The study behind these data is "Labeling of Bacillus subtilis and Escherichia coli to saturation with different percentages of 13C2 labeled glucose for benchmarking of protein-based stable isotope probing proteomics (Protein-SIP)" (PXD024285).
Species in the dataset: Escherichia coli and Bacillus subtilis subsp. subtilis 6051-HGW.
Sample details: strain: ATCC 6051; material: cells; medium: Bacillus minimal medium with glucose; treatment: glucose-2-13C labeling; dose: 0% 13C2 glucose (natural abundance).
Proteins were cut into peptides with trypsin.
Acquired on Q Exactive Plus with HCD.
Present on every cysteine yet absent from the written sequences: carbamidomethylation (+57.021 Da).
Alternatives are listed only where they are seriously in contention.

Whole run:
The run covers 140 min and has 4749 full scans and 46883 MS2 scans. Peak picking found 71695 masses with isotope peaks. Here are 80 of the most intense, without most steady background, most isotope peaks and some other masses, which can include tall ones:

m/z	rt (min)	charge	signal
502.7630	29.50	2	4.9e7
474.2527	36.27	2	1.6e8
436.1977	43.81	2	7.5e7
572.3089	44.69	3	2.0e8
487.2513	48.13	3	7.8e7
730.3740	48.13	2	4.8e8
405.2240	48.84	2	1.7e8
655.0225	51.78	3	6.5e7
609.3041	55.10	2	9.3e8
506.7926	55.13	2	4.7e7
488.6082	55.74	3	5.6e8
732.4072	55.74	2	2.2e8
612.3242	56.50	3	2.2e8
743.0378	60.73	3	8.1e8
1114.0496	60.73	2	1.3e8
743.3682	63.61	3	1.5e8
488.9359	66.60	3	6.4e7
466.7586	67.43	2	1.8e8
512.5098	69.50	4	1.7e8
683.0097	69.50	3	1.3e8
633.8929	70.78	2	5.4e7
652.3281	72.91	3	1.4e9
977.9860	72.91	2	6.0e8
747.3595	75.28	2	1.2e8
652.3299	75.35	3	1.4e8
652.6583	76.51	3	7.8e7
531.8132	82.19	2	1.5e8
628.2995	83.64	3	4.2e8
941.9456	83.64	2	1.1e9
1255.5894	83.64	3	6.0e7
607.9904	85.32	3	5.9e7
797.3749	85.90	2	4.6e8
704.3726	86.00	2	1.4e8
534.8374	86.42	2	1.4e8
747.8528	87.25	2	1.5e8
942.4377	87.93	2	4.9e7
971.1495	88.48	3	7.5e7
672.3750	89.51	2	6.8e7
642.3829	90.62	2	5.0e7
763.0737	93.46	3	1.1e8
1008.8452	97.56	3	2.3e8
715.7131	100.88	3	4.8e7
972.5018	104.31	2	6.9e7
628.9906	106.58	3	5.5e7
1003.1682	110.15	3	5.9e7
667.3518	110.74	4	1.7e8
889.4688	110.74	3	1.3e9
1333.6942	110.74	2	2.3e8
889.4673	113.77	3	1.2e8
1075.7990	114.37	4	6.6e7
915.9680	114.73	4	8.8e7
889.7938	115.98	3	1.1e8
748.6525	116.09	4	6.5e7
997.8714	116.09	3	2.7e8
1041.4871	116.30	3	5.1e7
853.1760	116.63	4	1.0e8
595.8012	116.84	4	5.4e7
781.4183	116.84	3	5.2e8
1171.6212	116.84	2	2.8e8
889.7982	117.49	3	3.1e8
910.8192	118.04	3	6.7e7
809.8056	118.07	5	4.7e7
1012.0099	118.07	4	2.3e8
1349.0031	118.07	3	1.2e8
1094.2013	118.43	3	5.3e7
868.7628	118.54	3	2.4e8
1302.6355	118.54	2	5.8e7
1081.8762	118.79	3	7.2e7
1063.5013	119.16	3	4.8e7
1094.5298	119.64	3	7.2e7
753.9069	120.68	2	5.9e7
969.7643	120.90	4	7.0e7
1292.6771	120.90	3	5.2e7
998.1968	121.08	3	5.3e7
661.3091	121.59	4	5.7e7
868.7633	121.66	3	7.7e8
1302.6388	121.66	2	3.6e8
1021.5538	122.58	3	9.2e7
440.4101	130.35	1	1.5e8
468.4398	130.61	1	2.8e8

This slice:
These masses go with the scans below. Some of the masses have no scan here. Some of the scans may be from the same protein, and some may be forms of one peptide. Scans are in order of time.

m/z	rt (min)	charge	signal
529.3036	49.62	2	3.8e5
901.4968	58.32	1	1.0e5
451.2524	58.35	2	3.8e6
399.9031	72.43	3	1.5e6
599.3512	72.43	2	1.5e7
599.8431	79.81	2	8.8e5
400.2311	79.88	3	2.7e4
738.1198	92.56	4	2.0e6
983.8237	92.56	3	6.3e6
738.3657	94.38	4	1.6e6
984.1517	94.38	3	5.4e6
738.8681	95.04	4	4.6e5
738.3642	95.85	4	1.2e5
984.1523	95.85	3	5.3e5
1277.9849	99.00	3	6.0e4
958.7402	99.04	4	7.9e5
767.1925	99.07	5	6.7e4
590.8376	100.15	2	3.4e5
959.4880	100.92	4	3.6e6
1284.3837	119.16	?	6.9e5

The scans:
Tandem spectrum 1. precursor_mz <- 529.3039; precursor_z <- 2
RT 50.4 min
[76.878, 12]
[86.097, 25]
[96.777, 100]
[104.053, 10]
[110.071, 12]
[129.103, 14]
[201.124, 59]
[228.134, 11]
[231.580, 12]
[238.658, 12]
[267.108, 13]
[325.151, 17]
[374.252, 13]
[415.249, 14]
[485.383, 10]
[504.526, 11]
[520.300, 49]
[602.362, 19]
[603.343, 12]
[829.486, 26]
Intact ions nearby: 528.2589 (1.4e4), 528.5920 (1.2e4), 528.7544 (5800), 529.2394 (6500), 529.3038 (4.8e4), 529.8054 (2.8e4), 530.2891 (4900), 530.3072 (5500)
ID: EVNLDIAKR (90%)
Protein: N-acetylmuramoyl-L-alanine amidase LytC (lytC, Q02114)
Fragment matches:
  86.097 imm(L/I)
  201.124 a_2+
  228.134 int(NL)
  325.151 b_3-H2O+
  374.252 y_3+
  415.249 y_7++
  520.300 parent-H2O++
  602.362 y_5+
  829.486 y_7+

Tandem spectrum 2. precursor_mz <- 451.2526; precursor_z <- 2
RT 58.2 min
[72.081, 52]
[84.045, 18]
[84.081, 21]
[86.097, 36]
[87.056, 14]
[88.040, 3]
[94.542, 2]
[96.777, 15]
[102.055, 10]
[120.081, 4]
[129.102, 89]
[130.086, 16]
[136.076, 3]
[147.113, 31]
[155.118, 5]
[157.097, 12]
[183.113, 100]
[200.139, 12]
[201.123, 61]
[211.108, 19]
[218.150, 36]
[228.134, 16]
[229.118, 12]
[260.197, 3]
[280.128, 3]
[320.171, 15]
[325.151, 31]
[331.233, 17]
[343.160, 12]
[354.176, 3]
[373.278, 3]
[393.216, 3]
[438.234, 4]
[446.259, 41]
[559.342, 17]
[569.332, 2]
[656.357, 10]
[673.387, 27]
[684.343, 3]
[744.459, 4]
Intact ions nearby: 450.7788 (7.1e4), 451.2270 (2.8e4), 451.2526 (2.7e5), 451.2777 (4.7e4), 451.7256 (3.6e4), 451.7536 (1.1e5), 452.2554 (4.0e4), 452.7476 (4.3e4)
Against scan 1, the neutral mass is about 156.10 Da lighter. Shifted by that mass: scan 1's y_3+ to 218.150 (y_2+ here), y_5+ to 446.259 (y_4+ here), y_7+ to 673.387 (y_6+ here).
ID: EVNLDIAK (99%)
Protein: N-acetylmuramoyl-L-alanine amidase LytC (lytC, Q02114)
Fragment matches:
  72.081 imm(V)
  84.045 imm(E-H2O)
  84.081 imm(K-NH3)
  86.097 imm(L/I)
  87.056 imm(N)
  88.040 imm(D)
  102.055 a_1+
  129.102 y_1-H2O+
  130.086 y_1-NH3+
  147.113 y_1+
  200.139 y_2-H2O+
  201.123 a_2+
  211.108 b_2-H2O+
  218.150 y_2+
  228.134 int(NL)
  229.118 b_2+
  325.151 b_3-H2O+
  331.233 y_3+
  343.160 b_3+
  438.234 b_4-H2O+
  446.259 y_4+
  559.342 y_5+
  656.357 y_6-NH3+
  673.387 y_6+

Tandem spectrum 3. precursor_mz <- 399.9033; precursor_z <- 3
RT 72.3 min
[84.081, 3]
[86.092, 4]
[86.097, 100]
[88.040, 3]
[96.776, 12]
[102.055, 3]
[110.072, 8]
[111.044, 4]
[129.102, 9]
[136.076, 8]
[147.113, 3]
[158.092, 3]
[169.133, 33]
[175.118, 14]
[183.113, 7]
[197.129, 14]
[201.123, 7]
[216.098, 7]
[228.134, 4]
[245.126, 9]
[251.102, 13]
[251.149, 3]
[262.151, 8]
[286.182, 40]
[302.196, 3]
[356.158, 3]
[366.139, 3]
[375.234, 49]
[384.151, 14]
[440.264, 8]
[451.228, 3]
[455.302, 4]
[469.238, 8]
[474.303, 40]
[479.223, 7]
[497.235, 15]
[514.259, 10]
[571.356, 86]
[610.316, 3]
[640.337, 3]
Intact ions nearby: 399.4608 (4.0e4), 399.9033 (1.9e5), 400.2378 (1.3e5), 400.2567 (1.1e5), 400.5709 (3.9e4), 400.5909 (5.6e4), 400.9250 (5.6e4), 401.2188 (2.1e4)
ID: LNASGALPVLSR (99%)
Protein: N-acetylmuramoyl-L-alanine amidase LytC (lytC, Q02114)
Fragment matches:
  86.097 imm(L/I)
  158.092 y_1-NH3+
  169.133 int(PV-CO)
  175.118 y_1+
  183.113 int(LS-H2O)
  197.129 int(PV)
  201.123 int(LS)
  216.098 int(ASG)
  228.134 b_2+
  245.126 y_2-NH3+
  262.151 y_2+
  286.182 y_5++
  375.234 y_3+
  474.303 y_4+
  497.235 b_6-NH3+
  514.259 b_6+
  571.356 y_5+
  610.316 b_7-NH3+

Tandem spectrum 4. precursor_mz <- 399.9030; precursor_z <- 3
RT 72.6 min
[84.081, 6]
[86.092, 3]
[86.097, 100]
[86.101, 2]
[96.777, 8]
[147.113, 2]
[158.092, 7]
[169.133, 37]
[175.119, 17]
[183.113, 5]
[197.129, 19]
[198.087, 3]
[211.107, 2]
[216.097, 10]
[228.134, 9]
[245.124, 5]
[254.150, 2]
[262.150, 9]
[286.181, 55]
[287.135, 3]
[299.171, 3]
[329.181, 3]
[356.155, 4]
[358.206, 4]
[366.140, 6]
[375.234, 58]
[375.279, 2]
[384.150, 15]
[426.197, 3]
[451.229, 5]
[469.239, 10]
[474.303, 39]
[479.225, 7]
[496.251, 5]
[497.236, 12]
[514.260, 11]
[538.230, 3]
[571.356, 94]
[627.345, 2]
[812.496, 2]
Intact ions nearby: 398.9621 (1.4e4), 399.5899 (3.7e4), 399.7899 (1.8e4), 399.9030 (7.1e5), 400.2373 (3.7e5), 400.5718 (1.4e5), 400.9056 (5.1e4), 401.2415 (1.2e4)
Same precursor as scan 3 and at about the same time. Shared peaks include scan 3's b_2+, b_6+, y_1+, y_2+, y_3+, y_4+, y_5+ and y_5++.
ID: LNASGALPVLSR (99%)
Protein: N-acetylmuramoyl-L-alanine amidase LytC (lytC, Q02114)
Fragment matches:
  86.097 imm(L/I)
  158.092 y_1-NH3+
  169.133 int(PV-CO)
  175.119 y_1+
  197.129 int(PV)
  198.087 int(ASG-H2O)
  211.107 b_2-NH3+
  216.097 int(ASG)
  228.134 b_2+
  245.124 y_2-NH3+
  262.150 y_2+
  286.181 y_5++
  287.135 int(ASGA)
  299.171 b_3+
  329.181 int(SGAL)
  358.206 y_3-NH3+
  375.234 y_3+
  426.197 b_5-NH3+
  474.303 y_4+
  496.251 b_6-H2O+
  497.236 b_6-NH3+
  514.260 b_6+
  571.356 y_5+
  627.345 b_7+
  812.496 y_8+

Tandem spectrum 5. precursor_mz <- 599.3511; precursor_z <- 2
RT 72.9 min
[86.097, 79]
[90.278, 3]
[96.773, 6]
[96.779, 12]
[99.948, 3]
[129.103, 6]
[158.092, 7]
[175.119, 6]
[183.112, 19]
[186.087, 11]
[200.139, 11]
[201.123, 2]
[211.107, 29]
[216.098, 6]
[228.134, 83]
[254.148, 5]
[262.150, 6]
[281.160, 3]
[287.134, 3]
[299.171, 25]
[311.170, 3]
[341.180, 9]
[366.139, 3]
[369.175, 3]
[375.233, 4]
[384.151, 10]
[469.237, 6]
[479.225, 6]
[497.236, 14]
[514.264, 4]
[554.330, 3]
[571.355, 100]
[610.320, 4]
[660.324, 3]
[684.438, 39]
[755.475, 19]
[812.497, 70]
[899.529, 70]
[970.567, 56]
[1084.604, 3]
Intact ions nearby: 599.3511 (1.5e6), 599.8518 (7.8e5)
Same neutral mass as scan 3, in a different charge state. Recurring here: that scan's b_2+, b_6+, y_1+, y_2+, y_3+ and y_5+.
ID: LNASGALPVLSR (99%)
Protein: N-acetylmuramoyl-L-alanine amidase LytC (lytC, Q02114)
Fragment matches:
  86.097 imm(L/I)
  158.092 y_1-NH3+
  175.119 y_1+
  183.112 int(LS-H2O)
  186.087 int(NA)
  200.139 a_2+
  201.123 int(LS)
  211.107 b_2-NH3+
  216.098 int(ASG)
  228.134 b_2+
  262.150 y_2+
  281.160 b_3-H2O+
  287.134 int(ASGA)
  299.171 b_3+
  369.175 b_4-NH3+
  375.233 y_3+
  497.236 b_6-NH3+
  514.264 b_6+
  554.330 y_5-NH3+
  571.355 y_5+
  610.320 b_7-NH3+
  684.438 y_6+
  755.475 y_7+
  812.497 y_8+
  899.529 y_9+
  970.567 y_10+
  1084.604 y_11+

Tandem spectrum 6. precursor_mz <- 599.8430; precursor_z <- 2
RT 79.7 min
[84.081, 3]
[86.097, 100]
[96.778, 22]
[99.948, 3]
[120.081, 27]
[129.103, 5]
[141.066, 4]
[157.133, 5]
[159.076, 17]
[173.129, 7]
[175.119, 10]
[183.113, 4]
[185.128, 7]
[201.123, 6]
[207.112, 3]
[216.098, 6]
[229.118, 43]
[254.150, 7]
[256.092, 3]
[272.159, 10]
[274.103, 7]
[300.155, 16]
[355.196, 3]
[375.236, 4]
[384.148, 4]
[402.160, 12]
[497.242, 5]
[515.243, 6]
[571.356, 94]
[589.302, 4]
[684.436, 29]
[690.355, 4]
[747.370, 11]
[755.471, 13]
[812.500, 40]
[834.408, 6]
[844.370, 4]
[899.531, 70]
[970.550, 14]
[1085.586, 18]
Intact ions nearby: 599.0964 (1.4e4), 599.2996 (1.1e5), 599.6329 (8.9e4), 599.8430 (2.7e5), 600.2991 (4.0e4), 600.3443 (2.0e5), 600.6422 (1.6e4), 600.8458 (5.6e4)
Compared with scan 3, the neutral mass is about 0.98 Da heavier. Shared peaks include scan 3's y_1+, y_3+ and y_5+. Moved by the same mass: scan 3's b_2+ to 229.118, b_6+ to 515.243.
ID: LN[Deamidated]ASGALPVLSR (99%)
Protein: N-acetylmuramoyl-L-alanine amidase LytC (lytC, Q02114)
Fragment matches:
  86.097 imm(L/I)
  141.066 int(AS-H2O)
  157.133 int(AL-CO)
  159.076 int(AS)
  175.119 y_1+
  185.128 int(AL)
  201.123 a_2+
  216.098 int(ASG)
  229.118 b_2+
  256.092 int(N[Deamidated]AS-H2O)
  272.159 a_3+
  274.103 int(N[Deamidated]AS)
  300.155 b_3+
  375.236 y_3+
  497.242 b_6-H2O+
  515.243 b_6+
  571.356 y_5+
  684.436 y_6+
  755.471 y_7+
  812.500 y_8+
  899.531 y_9+
  970.550 y_10+
  1085.586 y_11+

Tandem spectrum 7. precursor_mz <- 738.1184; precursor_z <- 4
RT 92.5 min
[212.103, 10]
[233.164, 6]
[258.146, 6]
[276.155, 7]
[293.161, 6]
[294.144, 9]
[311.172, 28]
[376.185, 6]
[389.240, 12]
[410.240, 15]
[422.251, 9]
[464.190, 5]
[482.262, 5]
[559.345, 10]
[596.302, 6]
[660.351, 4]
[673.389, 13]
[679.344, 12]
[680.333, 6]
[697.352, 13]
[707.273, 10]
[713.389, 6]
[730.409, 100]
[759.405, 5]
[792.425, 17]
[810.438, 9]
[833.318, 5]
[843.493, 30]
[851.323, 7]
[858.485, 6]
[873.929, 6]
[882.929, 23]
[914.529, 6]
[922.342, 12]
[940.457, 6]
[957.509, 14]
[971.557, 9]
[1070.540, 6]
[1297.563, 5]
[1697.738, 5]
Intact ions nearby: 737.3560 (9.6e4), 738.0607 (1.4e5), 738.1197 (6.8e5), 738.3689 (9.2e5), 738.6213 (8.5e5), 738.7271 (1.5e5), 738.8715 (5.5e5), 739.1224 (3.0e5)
ID: NPVVGETIFIDPGHGDQDSGAIGNGLLEK (99%)
Protein: N-acetylmuramoyl-L-alanine amidase LytC (lytC, Q02114)
Fragment matches:
  212.103 b_2+
  258.146 y_2-H2O+
  276.155 y_2+
  293.161 b_3-H2O+
  294.144 b_3-NH3+
  311.172 b_3+
  376.185 int(FID)
  389.240 y_3+
  410.240 b_4+
  422.251 y_8++
  464.190 int(PGHGD)
  482.262 int(PVVGE)
  559.345 y_5+
  596.302 b_6+
  673.389 y_6+
  679.344 b_7-H2O+
  697.352 b_7+
  713.389 y_7-NH3+
  730.409 y_7+
  792.425 b_8-H2O+
  810.438 b_8+
  843.493 y_8+
  873.929 y_18-H2O++
  882.929 y_18++
  914.529 y_9+
  957.509 b_9+
  971.557 y_10+

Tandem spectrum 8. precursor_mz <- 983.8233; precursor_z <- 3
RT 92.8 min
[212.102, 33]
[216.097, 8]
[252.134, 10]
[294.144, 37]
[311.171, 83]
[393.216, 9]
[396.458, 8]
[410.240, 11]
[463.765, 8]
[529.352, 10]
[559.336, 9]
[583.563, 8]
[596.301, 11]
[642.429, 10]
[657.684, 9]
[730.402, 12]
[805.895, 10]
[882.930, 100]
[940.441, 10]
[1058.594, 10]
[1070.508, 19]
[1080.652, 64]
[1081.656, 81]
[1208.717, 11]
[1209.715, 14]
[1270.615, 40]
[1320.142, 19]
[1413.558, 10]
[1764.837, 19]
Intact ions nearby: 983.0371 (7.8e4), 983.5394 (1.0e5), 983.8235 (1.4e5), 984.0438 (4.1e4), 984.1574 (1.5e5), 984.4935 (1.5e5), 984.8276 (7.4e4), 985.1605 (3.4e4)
The same neutral mass as scan 7, at another charge and at about the same time. Shared peaks include scan 7's b_2+, b_3+, b_4+, b_6+, y_5+, y_7+ and y_18++.
ID: NPVVGETIFIDPGHGDQDSGAIGNGLLEK (90%)
Protein: N-acetylmuramoyl-L-alanine amidase LytC (lytC, Q02114)
Fragment matches:
  212.102 b_2+
  216.097 int(SGA)
  294.144 b_3-NH3+
  311.171 b_3+
  393.216 b_4-NH3+
  410.240 b_4+
  559.336 y_5+
  596.301 b_6+
  730.402 y_7+
  805.895 y_16++
  882.930 y_18++
  940.441 y_19++
  1058.594 y_11+
  1070.508 y_21++
  1270.615 y_25++
  1320.142 y_26++
  1764.837 y_18+

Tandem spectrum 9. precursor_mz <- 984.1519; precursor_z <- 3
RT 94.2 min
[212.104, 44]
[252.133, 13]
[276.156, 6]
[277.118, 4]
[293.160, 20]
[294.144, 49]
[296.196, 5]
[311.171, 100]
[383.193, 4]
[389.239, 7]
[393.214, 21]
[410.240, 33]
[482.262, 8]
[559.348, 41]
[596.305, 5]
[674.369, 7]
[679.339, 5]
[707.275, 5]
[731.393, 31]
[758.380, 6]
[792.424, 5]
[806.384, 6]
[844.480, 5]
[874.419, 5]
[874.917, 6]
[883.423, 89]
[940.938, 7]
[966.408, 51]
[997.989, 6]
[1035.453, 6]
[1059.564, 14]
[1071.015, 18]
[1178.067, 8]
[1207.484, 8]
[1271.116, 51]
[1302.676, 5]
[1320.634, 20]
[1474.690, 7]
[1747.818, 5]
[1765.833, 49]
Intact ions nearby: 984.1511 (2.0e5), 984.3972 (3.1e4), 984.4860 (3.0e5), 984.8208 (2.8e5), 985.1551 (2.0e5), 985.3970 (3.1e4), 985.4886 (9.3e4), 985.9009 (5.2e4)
Against scan 8, this peptide measures about 0.99 Da heavier. Shared peaks include scan 8's b_2+, b_3+, b_4+, b_6+ and y_5+. Shifted by that mass, divided by the ion's charge: scan 8's y_7+ to 731.393, y_11+ to 1059.564, y_16++ to 806.384, y_18+ to 1765.833, y_18++ to 883.423.
ID: NPVVGETIFIDPGHGDQDSGAIGN[Deamidated]GLLEK (98%)
Protein: N-acetylmuramoyl-L-alanine amidase LytC (lytC, Q02114)
Fragment matches:
  212.104 b_2+
  276.156 y_2+
  293.160 b_3-H2O+
  294.144 b_3-NH3+
  296.196 int(PVV)
  311.171 b_3+
  383.193 int(IDPG)
  389.239 y_3+
  393.214 b_4-NH3+
  410.240 b_4+
  482.262 int(PVVGE)
  559.348 y_5+
  596.305 b_6+
  674.369 y_6+
  679.339 b_7-H2O+
  731.393 y_7+
  758.380 b_15-H2O++
  792.424 b_8-H2O+
  806.384 y_16++
  844.480 y_8+
  874.419 y_18-H2O++
  874.917 y_18-NH3++
  883.423 y_18++
  940.938 y_19++
  1059.564 y_11+
  1071.015 y_21++
  1178.067 y_23++
  1271.116 y_25++
  1302.676 y_13+
  1320.634 y_26++
  1474.690 y_15+
  1747.818 y_18-H2O+
  1765.833 y_18+

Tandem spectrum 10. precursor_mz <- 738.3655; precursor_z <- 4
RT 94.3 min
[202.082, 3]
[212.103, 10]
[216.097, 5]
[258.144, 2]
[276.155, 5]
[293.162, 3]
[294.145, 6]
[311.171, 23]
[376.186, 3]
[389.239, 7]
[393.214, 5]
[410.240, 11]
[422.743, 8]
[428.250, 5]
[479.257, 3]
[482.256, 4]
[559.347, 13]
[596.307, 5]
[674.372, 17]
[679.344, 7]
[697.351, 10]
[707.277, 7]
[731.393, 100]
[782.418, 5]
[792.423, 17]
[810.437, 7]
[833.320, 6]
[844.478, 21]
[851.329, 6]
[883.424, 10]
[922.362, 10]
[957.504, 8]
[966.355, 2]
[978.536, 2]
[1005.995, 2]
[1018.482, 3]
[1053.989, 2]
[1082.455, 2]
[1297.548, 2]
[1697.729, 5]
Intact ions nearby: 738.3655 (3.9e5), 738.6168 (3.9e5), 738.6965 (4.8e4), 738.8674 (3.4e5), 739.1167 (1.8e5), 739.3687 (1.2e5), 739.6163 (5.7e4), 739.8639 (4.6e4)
The same neutral mass as scan 9, in a different charge state and at about the same time. Shared peaks include that scan's b_6+, y_2+, y_3+, y_5+, y_6+, y_7+, y_8+ and y_18++.
ID: NPVVGETIFIDPGHGDQDSGAIGN[Deamidated]GLLEK (99%)
Protein: N-acetylmuramoyl-L-alanine amidase LytC (lytC, Q02114)
Fragment matches:
  212.103 b_2+
  216.097 int(SGA)
  258.144 y_2-H2O+
  276.155 y_2+
  293.162 b_3-H2O+
  294.145 b_3-NH3+
  311.171 b_3+
  376.186 int(FID)
  389.239 y_3+
  393.214 b_4-NH3+
  410.240 b_4+
  422.743 y_8++
  559.347 y_5+
  596.307 b_6+
  674.372 y_6+
  679.344 b_7-H2O+
  697.351 b_7+
  731.393 y_7+
  792.423 b_8-H2O+
  810.437 b_8+
  844.478 y_8+
  883.424 y_18++
  957.504 b_9+
  1053.989 b_21++

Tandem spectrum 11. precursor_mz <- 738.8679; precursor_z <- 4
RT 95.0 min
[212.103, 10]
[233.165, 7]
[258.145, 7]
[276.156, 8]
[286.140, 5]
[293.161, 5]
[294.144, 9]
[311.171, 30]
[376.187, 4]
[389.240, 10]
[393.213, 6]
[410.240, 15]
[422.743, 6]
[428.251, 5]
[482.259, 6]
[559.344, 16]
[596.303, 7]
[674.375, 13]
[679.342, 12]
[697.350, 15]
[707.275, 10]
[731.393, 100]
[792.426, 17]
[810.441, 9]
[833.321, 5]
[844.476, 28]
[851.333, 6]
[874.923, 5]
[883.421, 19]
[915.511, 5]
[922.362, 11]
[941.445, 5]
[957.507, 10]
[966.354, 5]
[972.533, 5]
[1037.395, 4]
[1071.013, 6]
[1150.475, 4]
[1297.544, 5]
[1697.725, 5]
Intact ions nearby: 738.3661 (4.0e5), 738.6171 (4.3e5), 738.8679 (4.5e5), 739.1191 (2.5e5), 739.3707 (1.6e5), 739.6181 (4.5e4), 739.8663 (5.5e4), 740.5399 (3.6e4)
ID: NPVVGETIFIDPGHGDQDSGAIGN[Deamidated]GLLEK at M+2 (90%)
Protein: N-acetylmuramoyl-L-alanine amidase LytC (lytC, Q02114)
Fragment matches:
  212.103 b_2+
  258.145 y_2-H2O+
  276.156 y_2+
  286.140 int(VGE)
  293.161 b_3-H2O+
  294.144 b_3-NH3+
  311.171 b_3+
  376.187 int(FID)
  389.240 y_3+
  393.213 b_4-NH3+
  410.240 b_4+
  422.743 y_8++
  482.259 int(PVVGE)
  559.344 y_5+
  596.303 b_6+
  674.375 y_6+
  679.342 b_7-H2O+
  697.350 b_7+
  731.393 y_7+
  792.426 b_8-H2O+
  810.441 b_8+
  844.476 y_8+
  883.421 y_18++
  915.511 y_9+
  957.507 b_9+
  972.533 y_10+
  1071.013 y_21++

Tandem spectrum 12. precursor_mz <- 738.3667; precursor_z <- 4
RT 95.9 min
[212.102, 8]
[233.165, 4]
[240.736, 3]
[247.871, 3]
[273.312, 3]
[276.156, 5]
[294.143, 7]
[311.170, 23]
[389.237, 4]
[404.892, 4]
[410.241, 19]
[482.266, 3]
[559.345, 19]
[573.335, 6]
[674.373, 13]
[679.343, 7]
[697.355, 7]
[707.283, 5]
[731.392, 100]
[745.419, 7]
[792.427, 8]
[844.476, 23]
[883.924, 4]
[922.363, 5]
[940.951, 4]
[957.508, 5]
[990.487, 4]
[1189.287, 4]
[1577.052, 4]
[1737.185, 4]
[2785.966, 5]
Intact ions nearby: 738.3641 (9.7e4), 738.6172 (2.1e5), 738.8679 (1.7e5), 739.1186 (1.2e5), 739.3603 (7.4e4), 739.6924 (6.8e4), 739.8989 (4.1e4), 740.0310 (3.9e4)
Same neutral mass as scan 9, at another charge, but 2 min later. Recurring here: scan 9's b_3+, b_4+, y_2+, y_3+, y_5+, y_6+, y_7+ and y_8+.
ID: NPVVGETIFIDPGHGDQDSGAIGN[Deamidated]GLLEK (90%)
Protein: N-acetylmuramoyl-L-alanine amidase LytC (lytC, Q02114)
Fragment matches:
  212.102 b_2+
  276.156 y_2+
  294.143 b_3-NH3+
  311.170 b_3+
  389.237 y_3+
  410.241 b_4+
  559.345 y_5+
  674.373 y_6+
  679.343 b_7-H2O+
  697.355 b_7+
  731.392 y_7+
  792.427 b_8-H2O+
  844.476 y_8+
  957.508 b_9+

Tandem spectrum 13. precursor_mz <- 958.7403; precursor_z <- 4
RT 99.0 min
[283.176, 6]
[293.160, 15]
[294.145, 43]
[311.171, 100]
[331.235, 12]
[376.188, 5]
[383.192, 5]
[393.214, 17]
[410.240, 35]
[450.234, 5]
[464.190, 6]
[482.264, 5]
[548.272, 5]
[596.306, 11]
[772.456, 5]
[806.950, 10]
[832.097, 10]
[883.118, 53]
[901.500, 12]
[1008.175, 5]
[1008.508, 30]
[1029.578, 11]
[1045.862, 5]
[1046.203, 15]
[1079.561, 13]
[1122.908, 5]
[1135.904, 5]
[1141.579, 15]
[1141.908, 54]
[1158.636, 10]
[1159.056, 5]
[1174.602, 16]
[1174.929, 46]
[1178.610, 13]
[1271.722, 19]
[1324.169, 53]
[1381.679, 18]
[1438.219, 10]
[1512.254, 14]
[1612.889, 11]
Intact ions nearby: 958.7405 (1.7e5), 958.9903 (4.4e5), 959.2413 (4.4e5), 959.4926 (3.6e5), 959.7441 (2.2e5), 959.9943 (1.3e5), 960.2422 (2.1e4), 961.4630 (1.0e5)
Compared with scan 8, this peptide measures about 882.48 Da heavier. The peaks in common include scan 8's b_3+, b_4+ and b_6+. Moved by the same mass, divided by the ion's charge: that scan's y_7+ to 1612.889 (y_15+ here), y_18++ to 1324.169 (y_26++ here), y_19++ to 1381.679 (y_27++ here).
ID: NPVVGETIFIDPGHGDQDSGAIGNGLLEKEVNLDIAK (90%)
Protein: N-acetylmuramoyl-L-alanine amidase LytC (lytC, Q02114)
Fragment matches:
  283.176 a_3+
  293.160 b_3-H2O+
  294.145 b_3-NH3+
  311.171 b_3+
  331.235 y_3+
  376.188 int(FID)
  383.192 int(IDPG)
  393.214 b_4-NH3+
  410.240 b_4+
  450.234 b_5-NH3+
  464.190 int(PGHGD)
  482.264 int(PVVGE)
  596.306 b_6+
  772.456 y_7+
  806.950 y_15++
  883.118 y_26+++
  901.500 y_8+
  1008.175 y_29+++
  1045.862 y_30+++
  1046.203 y_30+++ isotope
  1079.561 y_31+++
  1141.579 y_33+++
  1141.908 y_33+++ isotope
  1158.636 y_10+
  1174.602 y_34+++
  1174.929 y_34+++ isotope
  1178.610 y_23++
  1271.722 y_11+
  1324.169 y_26++
  1381.679 y_27++
  1438.219 y_28++
  1612.889 y_15+

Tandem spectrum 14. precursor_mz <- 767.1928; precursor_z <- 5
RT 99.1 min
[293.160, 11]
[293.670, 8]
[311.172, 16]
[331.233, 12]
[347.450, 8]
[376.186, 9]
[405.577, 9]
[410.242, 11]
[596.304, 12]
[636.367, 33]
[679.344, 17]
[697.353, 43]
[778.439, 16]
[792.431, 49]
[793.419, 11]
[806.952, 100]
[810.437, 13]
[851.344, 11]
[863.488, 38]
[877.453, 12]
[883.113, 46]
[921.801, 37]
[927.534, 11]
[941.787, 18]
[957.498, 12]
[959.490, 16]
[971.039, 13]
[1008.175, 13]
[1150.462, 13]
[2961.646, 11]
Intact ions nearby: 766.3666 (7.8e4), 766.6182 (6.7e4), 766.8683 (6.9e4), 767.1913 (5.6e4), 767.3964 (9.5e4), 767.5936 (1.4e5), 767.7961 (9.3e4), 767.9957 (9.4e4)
The same neutral mass as scan 13, in a different charge state and at about the same time. Shared peaks include scan 13's b_3+, b_4+, b_6+, y_3+, y_15++, y_26+++ and y_29+++.
ID: NPVVGETIFIDPGHGDQDSGAIGNGLLEKEVNLDIAK (90%)
Protein: N-acetylmuramoyl-L-alanine amidase LytC (lytC, Q02114)
Fragment matches:
  293.160 b_3-H2O+
  311.172 b_3+
  331.233 y_3+
  376.186 int(FID)
  410.242 b_4+
  596.304 b_6+
  636.367 y_11++
  679.344 b_7-H2O+
  697.353 b_7+
  778.439 y_14++
  792.431 b_8-H2O+
  793.419 b_8-NH3+
  806.952 y_15++
  810.437 b_8+
  863.488 y_16++
  883.113 y_26+++
  927.534 y_18++
  957.498 b_9+
  971.039 y_19++
  1008.175 y_29+++

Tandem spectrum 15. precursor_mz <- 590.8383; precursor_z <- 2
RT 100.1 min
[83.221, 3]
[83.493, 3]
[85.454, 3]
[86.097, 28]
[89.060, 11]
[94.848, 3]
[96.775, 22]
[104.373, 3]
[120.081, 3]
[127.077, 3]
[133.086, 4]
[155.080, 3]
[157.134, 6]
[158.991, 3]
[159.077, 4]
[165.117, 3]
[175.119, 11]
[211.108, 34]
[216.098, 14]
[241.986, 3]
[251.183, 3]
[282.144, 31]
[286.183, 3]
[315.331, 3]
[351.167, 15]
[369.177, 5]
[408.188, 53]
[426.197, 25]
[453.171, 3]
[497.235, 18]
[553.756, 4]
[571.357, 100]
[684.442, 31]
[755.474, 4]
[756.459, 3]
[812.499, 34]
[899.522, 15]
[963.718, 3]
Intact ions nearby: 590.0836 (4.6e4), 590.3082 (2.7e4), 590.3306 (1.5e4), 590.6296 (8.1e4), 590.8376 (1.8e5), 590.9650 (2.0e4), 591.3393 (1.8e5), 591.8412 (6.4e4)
Relative to scan 4, the neutral mass is about 17.03 Da lighter. The peaks in common include that scan's y_1+, y_5+ and y_8+. Moved by the same mass: scan 4's b_2+ to 211.108, b_3+ to 282.144, b_6+ to 497.235.
ID: LN[Ammonia-loss]ASGALPVLSR (75%)
Protein: N-acetylmuramoyl-L-alanine amidase LytC (lytC, Q02114), if the peptide is right
Fragment matches:
  86.097 imm(L/I)
  159.077 int(AS)
  175.119 y_1+
  211.108 b_2+
  216.098 int(ASG)
  282.144 b_3+
  351.167 b_4-H2O+
  369.177 b_4+
  408.188 b_5-H2O+
  426.197 b_5+
  497.235 b_6+
  571.357 y_5+
  684.442 y_6+
  755.474 y_7+
  812.499 y_8+
  899.522 y_9+

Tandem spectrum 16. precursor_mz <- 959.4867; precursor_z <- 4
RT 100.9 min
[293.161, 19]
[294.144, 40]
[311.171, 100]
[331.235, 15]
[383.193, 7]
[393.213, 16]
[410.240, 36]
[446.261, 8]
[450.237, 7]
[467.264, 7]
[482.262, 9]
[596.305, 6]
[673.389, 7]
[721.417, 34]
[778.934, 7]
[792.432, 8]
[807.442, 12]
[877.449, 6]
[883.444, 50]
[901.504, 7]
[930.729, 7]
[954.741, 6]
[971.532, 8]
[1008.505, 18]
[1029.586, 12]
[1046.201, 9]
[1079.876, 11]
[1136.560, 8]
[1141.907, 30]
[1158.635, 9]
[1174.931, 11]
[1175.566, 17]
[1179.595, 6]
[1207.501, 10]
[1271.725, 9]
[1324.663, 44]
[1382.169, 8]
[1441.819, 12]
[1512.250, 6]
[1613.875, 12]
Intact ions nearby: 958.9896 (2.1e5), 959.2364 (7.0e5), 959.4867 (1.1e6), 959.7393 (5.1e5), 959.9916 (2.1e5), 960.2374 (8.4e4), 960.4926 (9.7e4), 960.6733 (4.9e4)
ID: NPVVGETIFIDPGHGDQDSGAIGN[Deamidated]GLLEKEVNLDIAK at M+2 (90%)
Protein: N-acetylmuramoyl-L-alanine amidase LytC (lytC, Q02114)
Fragment matches:
  293.161 b_3-H2O+
  294.144 b_3-NH3+
  311.171 b_3+
  331.235 y_3+
  383.193 int(IDPG)
  393.213 b_4-NH3+
  410.240 b_4+
  446.261 y_4+
  450.237 b_5-NH3+
  467.264 b_5+
  482.262 int(PVVGE)
  596.305 b_6+
  673.389 y_6+
  721.417 y_13++
  778.934 y_14++
  792.432 b_8-H2O+
  807.442 y_15++
  883.444 y_26+++
  901.504 y_8+
  954.741 parent-NH3++++
  971.532 y_19++
  1008.505 y_29+++
  1029.586 y_9+
  1046.201 y_30+++
  1079.876 y_31+++
  1141.907 y_33+++
  1158.635 y_10+
  1174.931 y_34+++
  1271.725 y_11+
  1324.663 y_26++
  1382.169 y_27++
  1441.819 y_13+
  1512.250 y_29++
  1613.875 y_15+

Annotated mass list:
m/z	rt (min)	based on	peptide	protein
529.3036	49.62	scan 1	EVNLDIAKR	lytC
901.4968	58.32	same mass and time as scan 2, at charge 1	EVNLDIAK	lytC
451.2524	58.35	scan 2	EVNLDIAK	lytC
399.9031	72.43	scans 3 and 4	LNASGALPVLSR	lytC
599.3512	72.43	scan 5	LNASGALPVLSR	lytC
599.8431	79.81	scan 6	LN[Deamidated]ASGALPVLSR	lytC
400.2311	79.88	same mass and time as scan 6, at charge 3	LN[Deamidated]ASGALPVLSR	lytC
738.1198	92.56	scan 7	NPVVGETIFIDPGHGDQDSGAIGNGLLEK	lytC
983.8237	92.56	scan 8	NPVVGETIFIDPGHGDQDSGAIGNGLLEK	lytC
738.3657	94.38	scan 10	NPVVGETIFIDPGHGDQDSGAIGN[Deamidated]GLLEK	lytC
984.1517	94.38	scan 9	NPVVGETIFIDPGHGDQDSGAIGN[Deamidated]GLLEK	lytC
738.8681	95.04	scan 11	NPVVGETIFIDPGHGDQDSGAIGN[Deamidated]GLLEK at M+2	lytC
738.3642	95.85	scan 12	NPVVGETIFIDPGHGDQDSGAIGN[Deamidated]GLLEK	lytC
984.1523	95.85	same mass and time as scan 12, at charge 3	NPVVGETIFIDPGHGDQDSGAIGN[Deamidated]GLLEK	lytC
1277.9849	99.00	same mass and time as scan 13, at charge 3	NPVVGETIFIDPGHGDQDSGAIGNGLLEKEVNLDIAK	lytC
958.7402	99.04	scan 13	NPVVGETIFIDPGHGDQDSGAIGNGLLEKEVNLDIAK	lytC
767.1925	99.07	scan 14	NPVVGETIFIDPGHGDQDSGAIGNGLLEKEVNLDIAK	lytC
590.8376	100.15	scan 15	LN[Ammonia-loss]ASGALPVLSR (uncertain)	lytC, if the peptide is right
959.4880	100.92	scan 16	NPVVGETIFIDPGHGDQDSGAIGN[Deamidated]GLLEKEVNLDIAK at M+2	lytC
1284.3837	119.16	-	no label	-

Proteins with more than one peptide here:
- Scans 1, 2, 3, 4, 5, 6, 7, 8, 9, 10, 11, 12, 13, 14 and 16: 5 peptides of N-acetylmuramoyl-L-alanine amidase LytC (lytC, Q02114). These scans cover residues 315-352 and 357-368 of its 496 residues. Scan 15 may belong here too.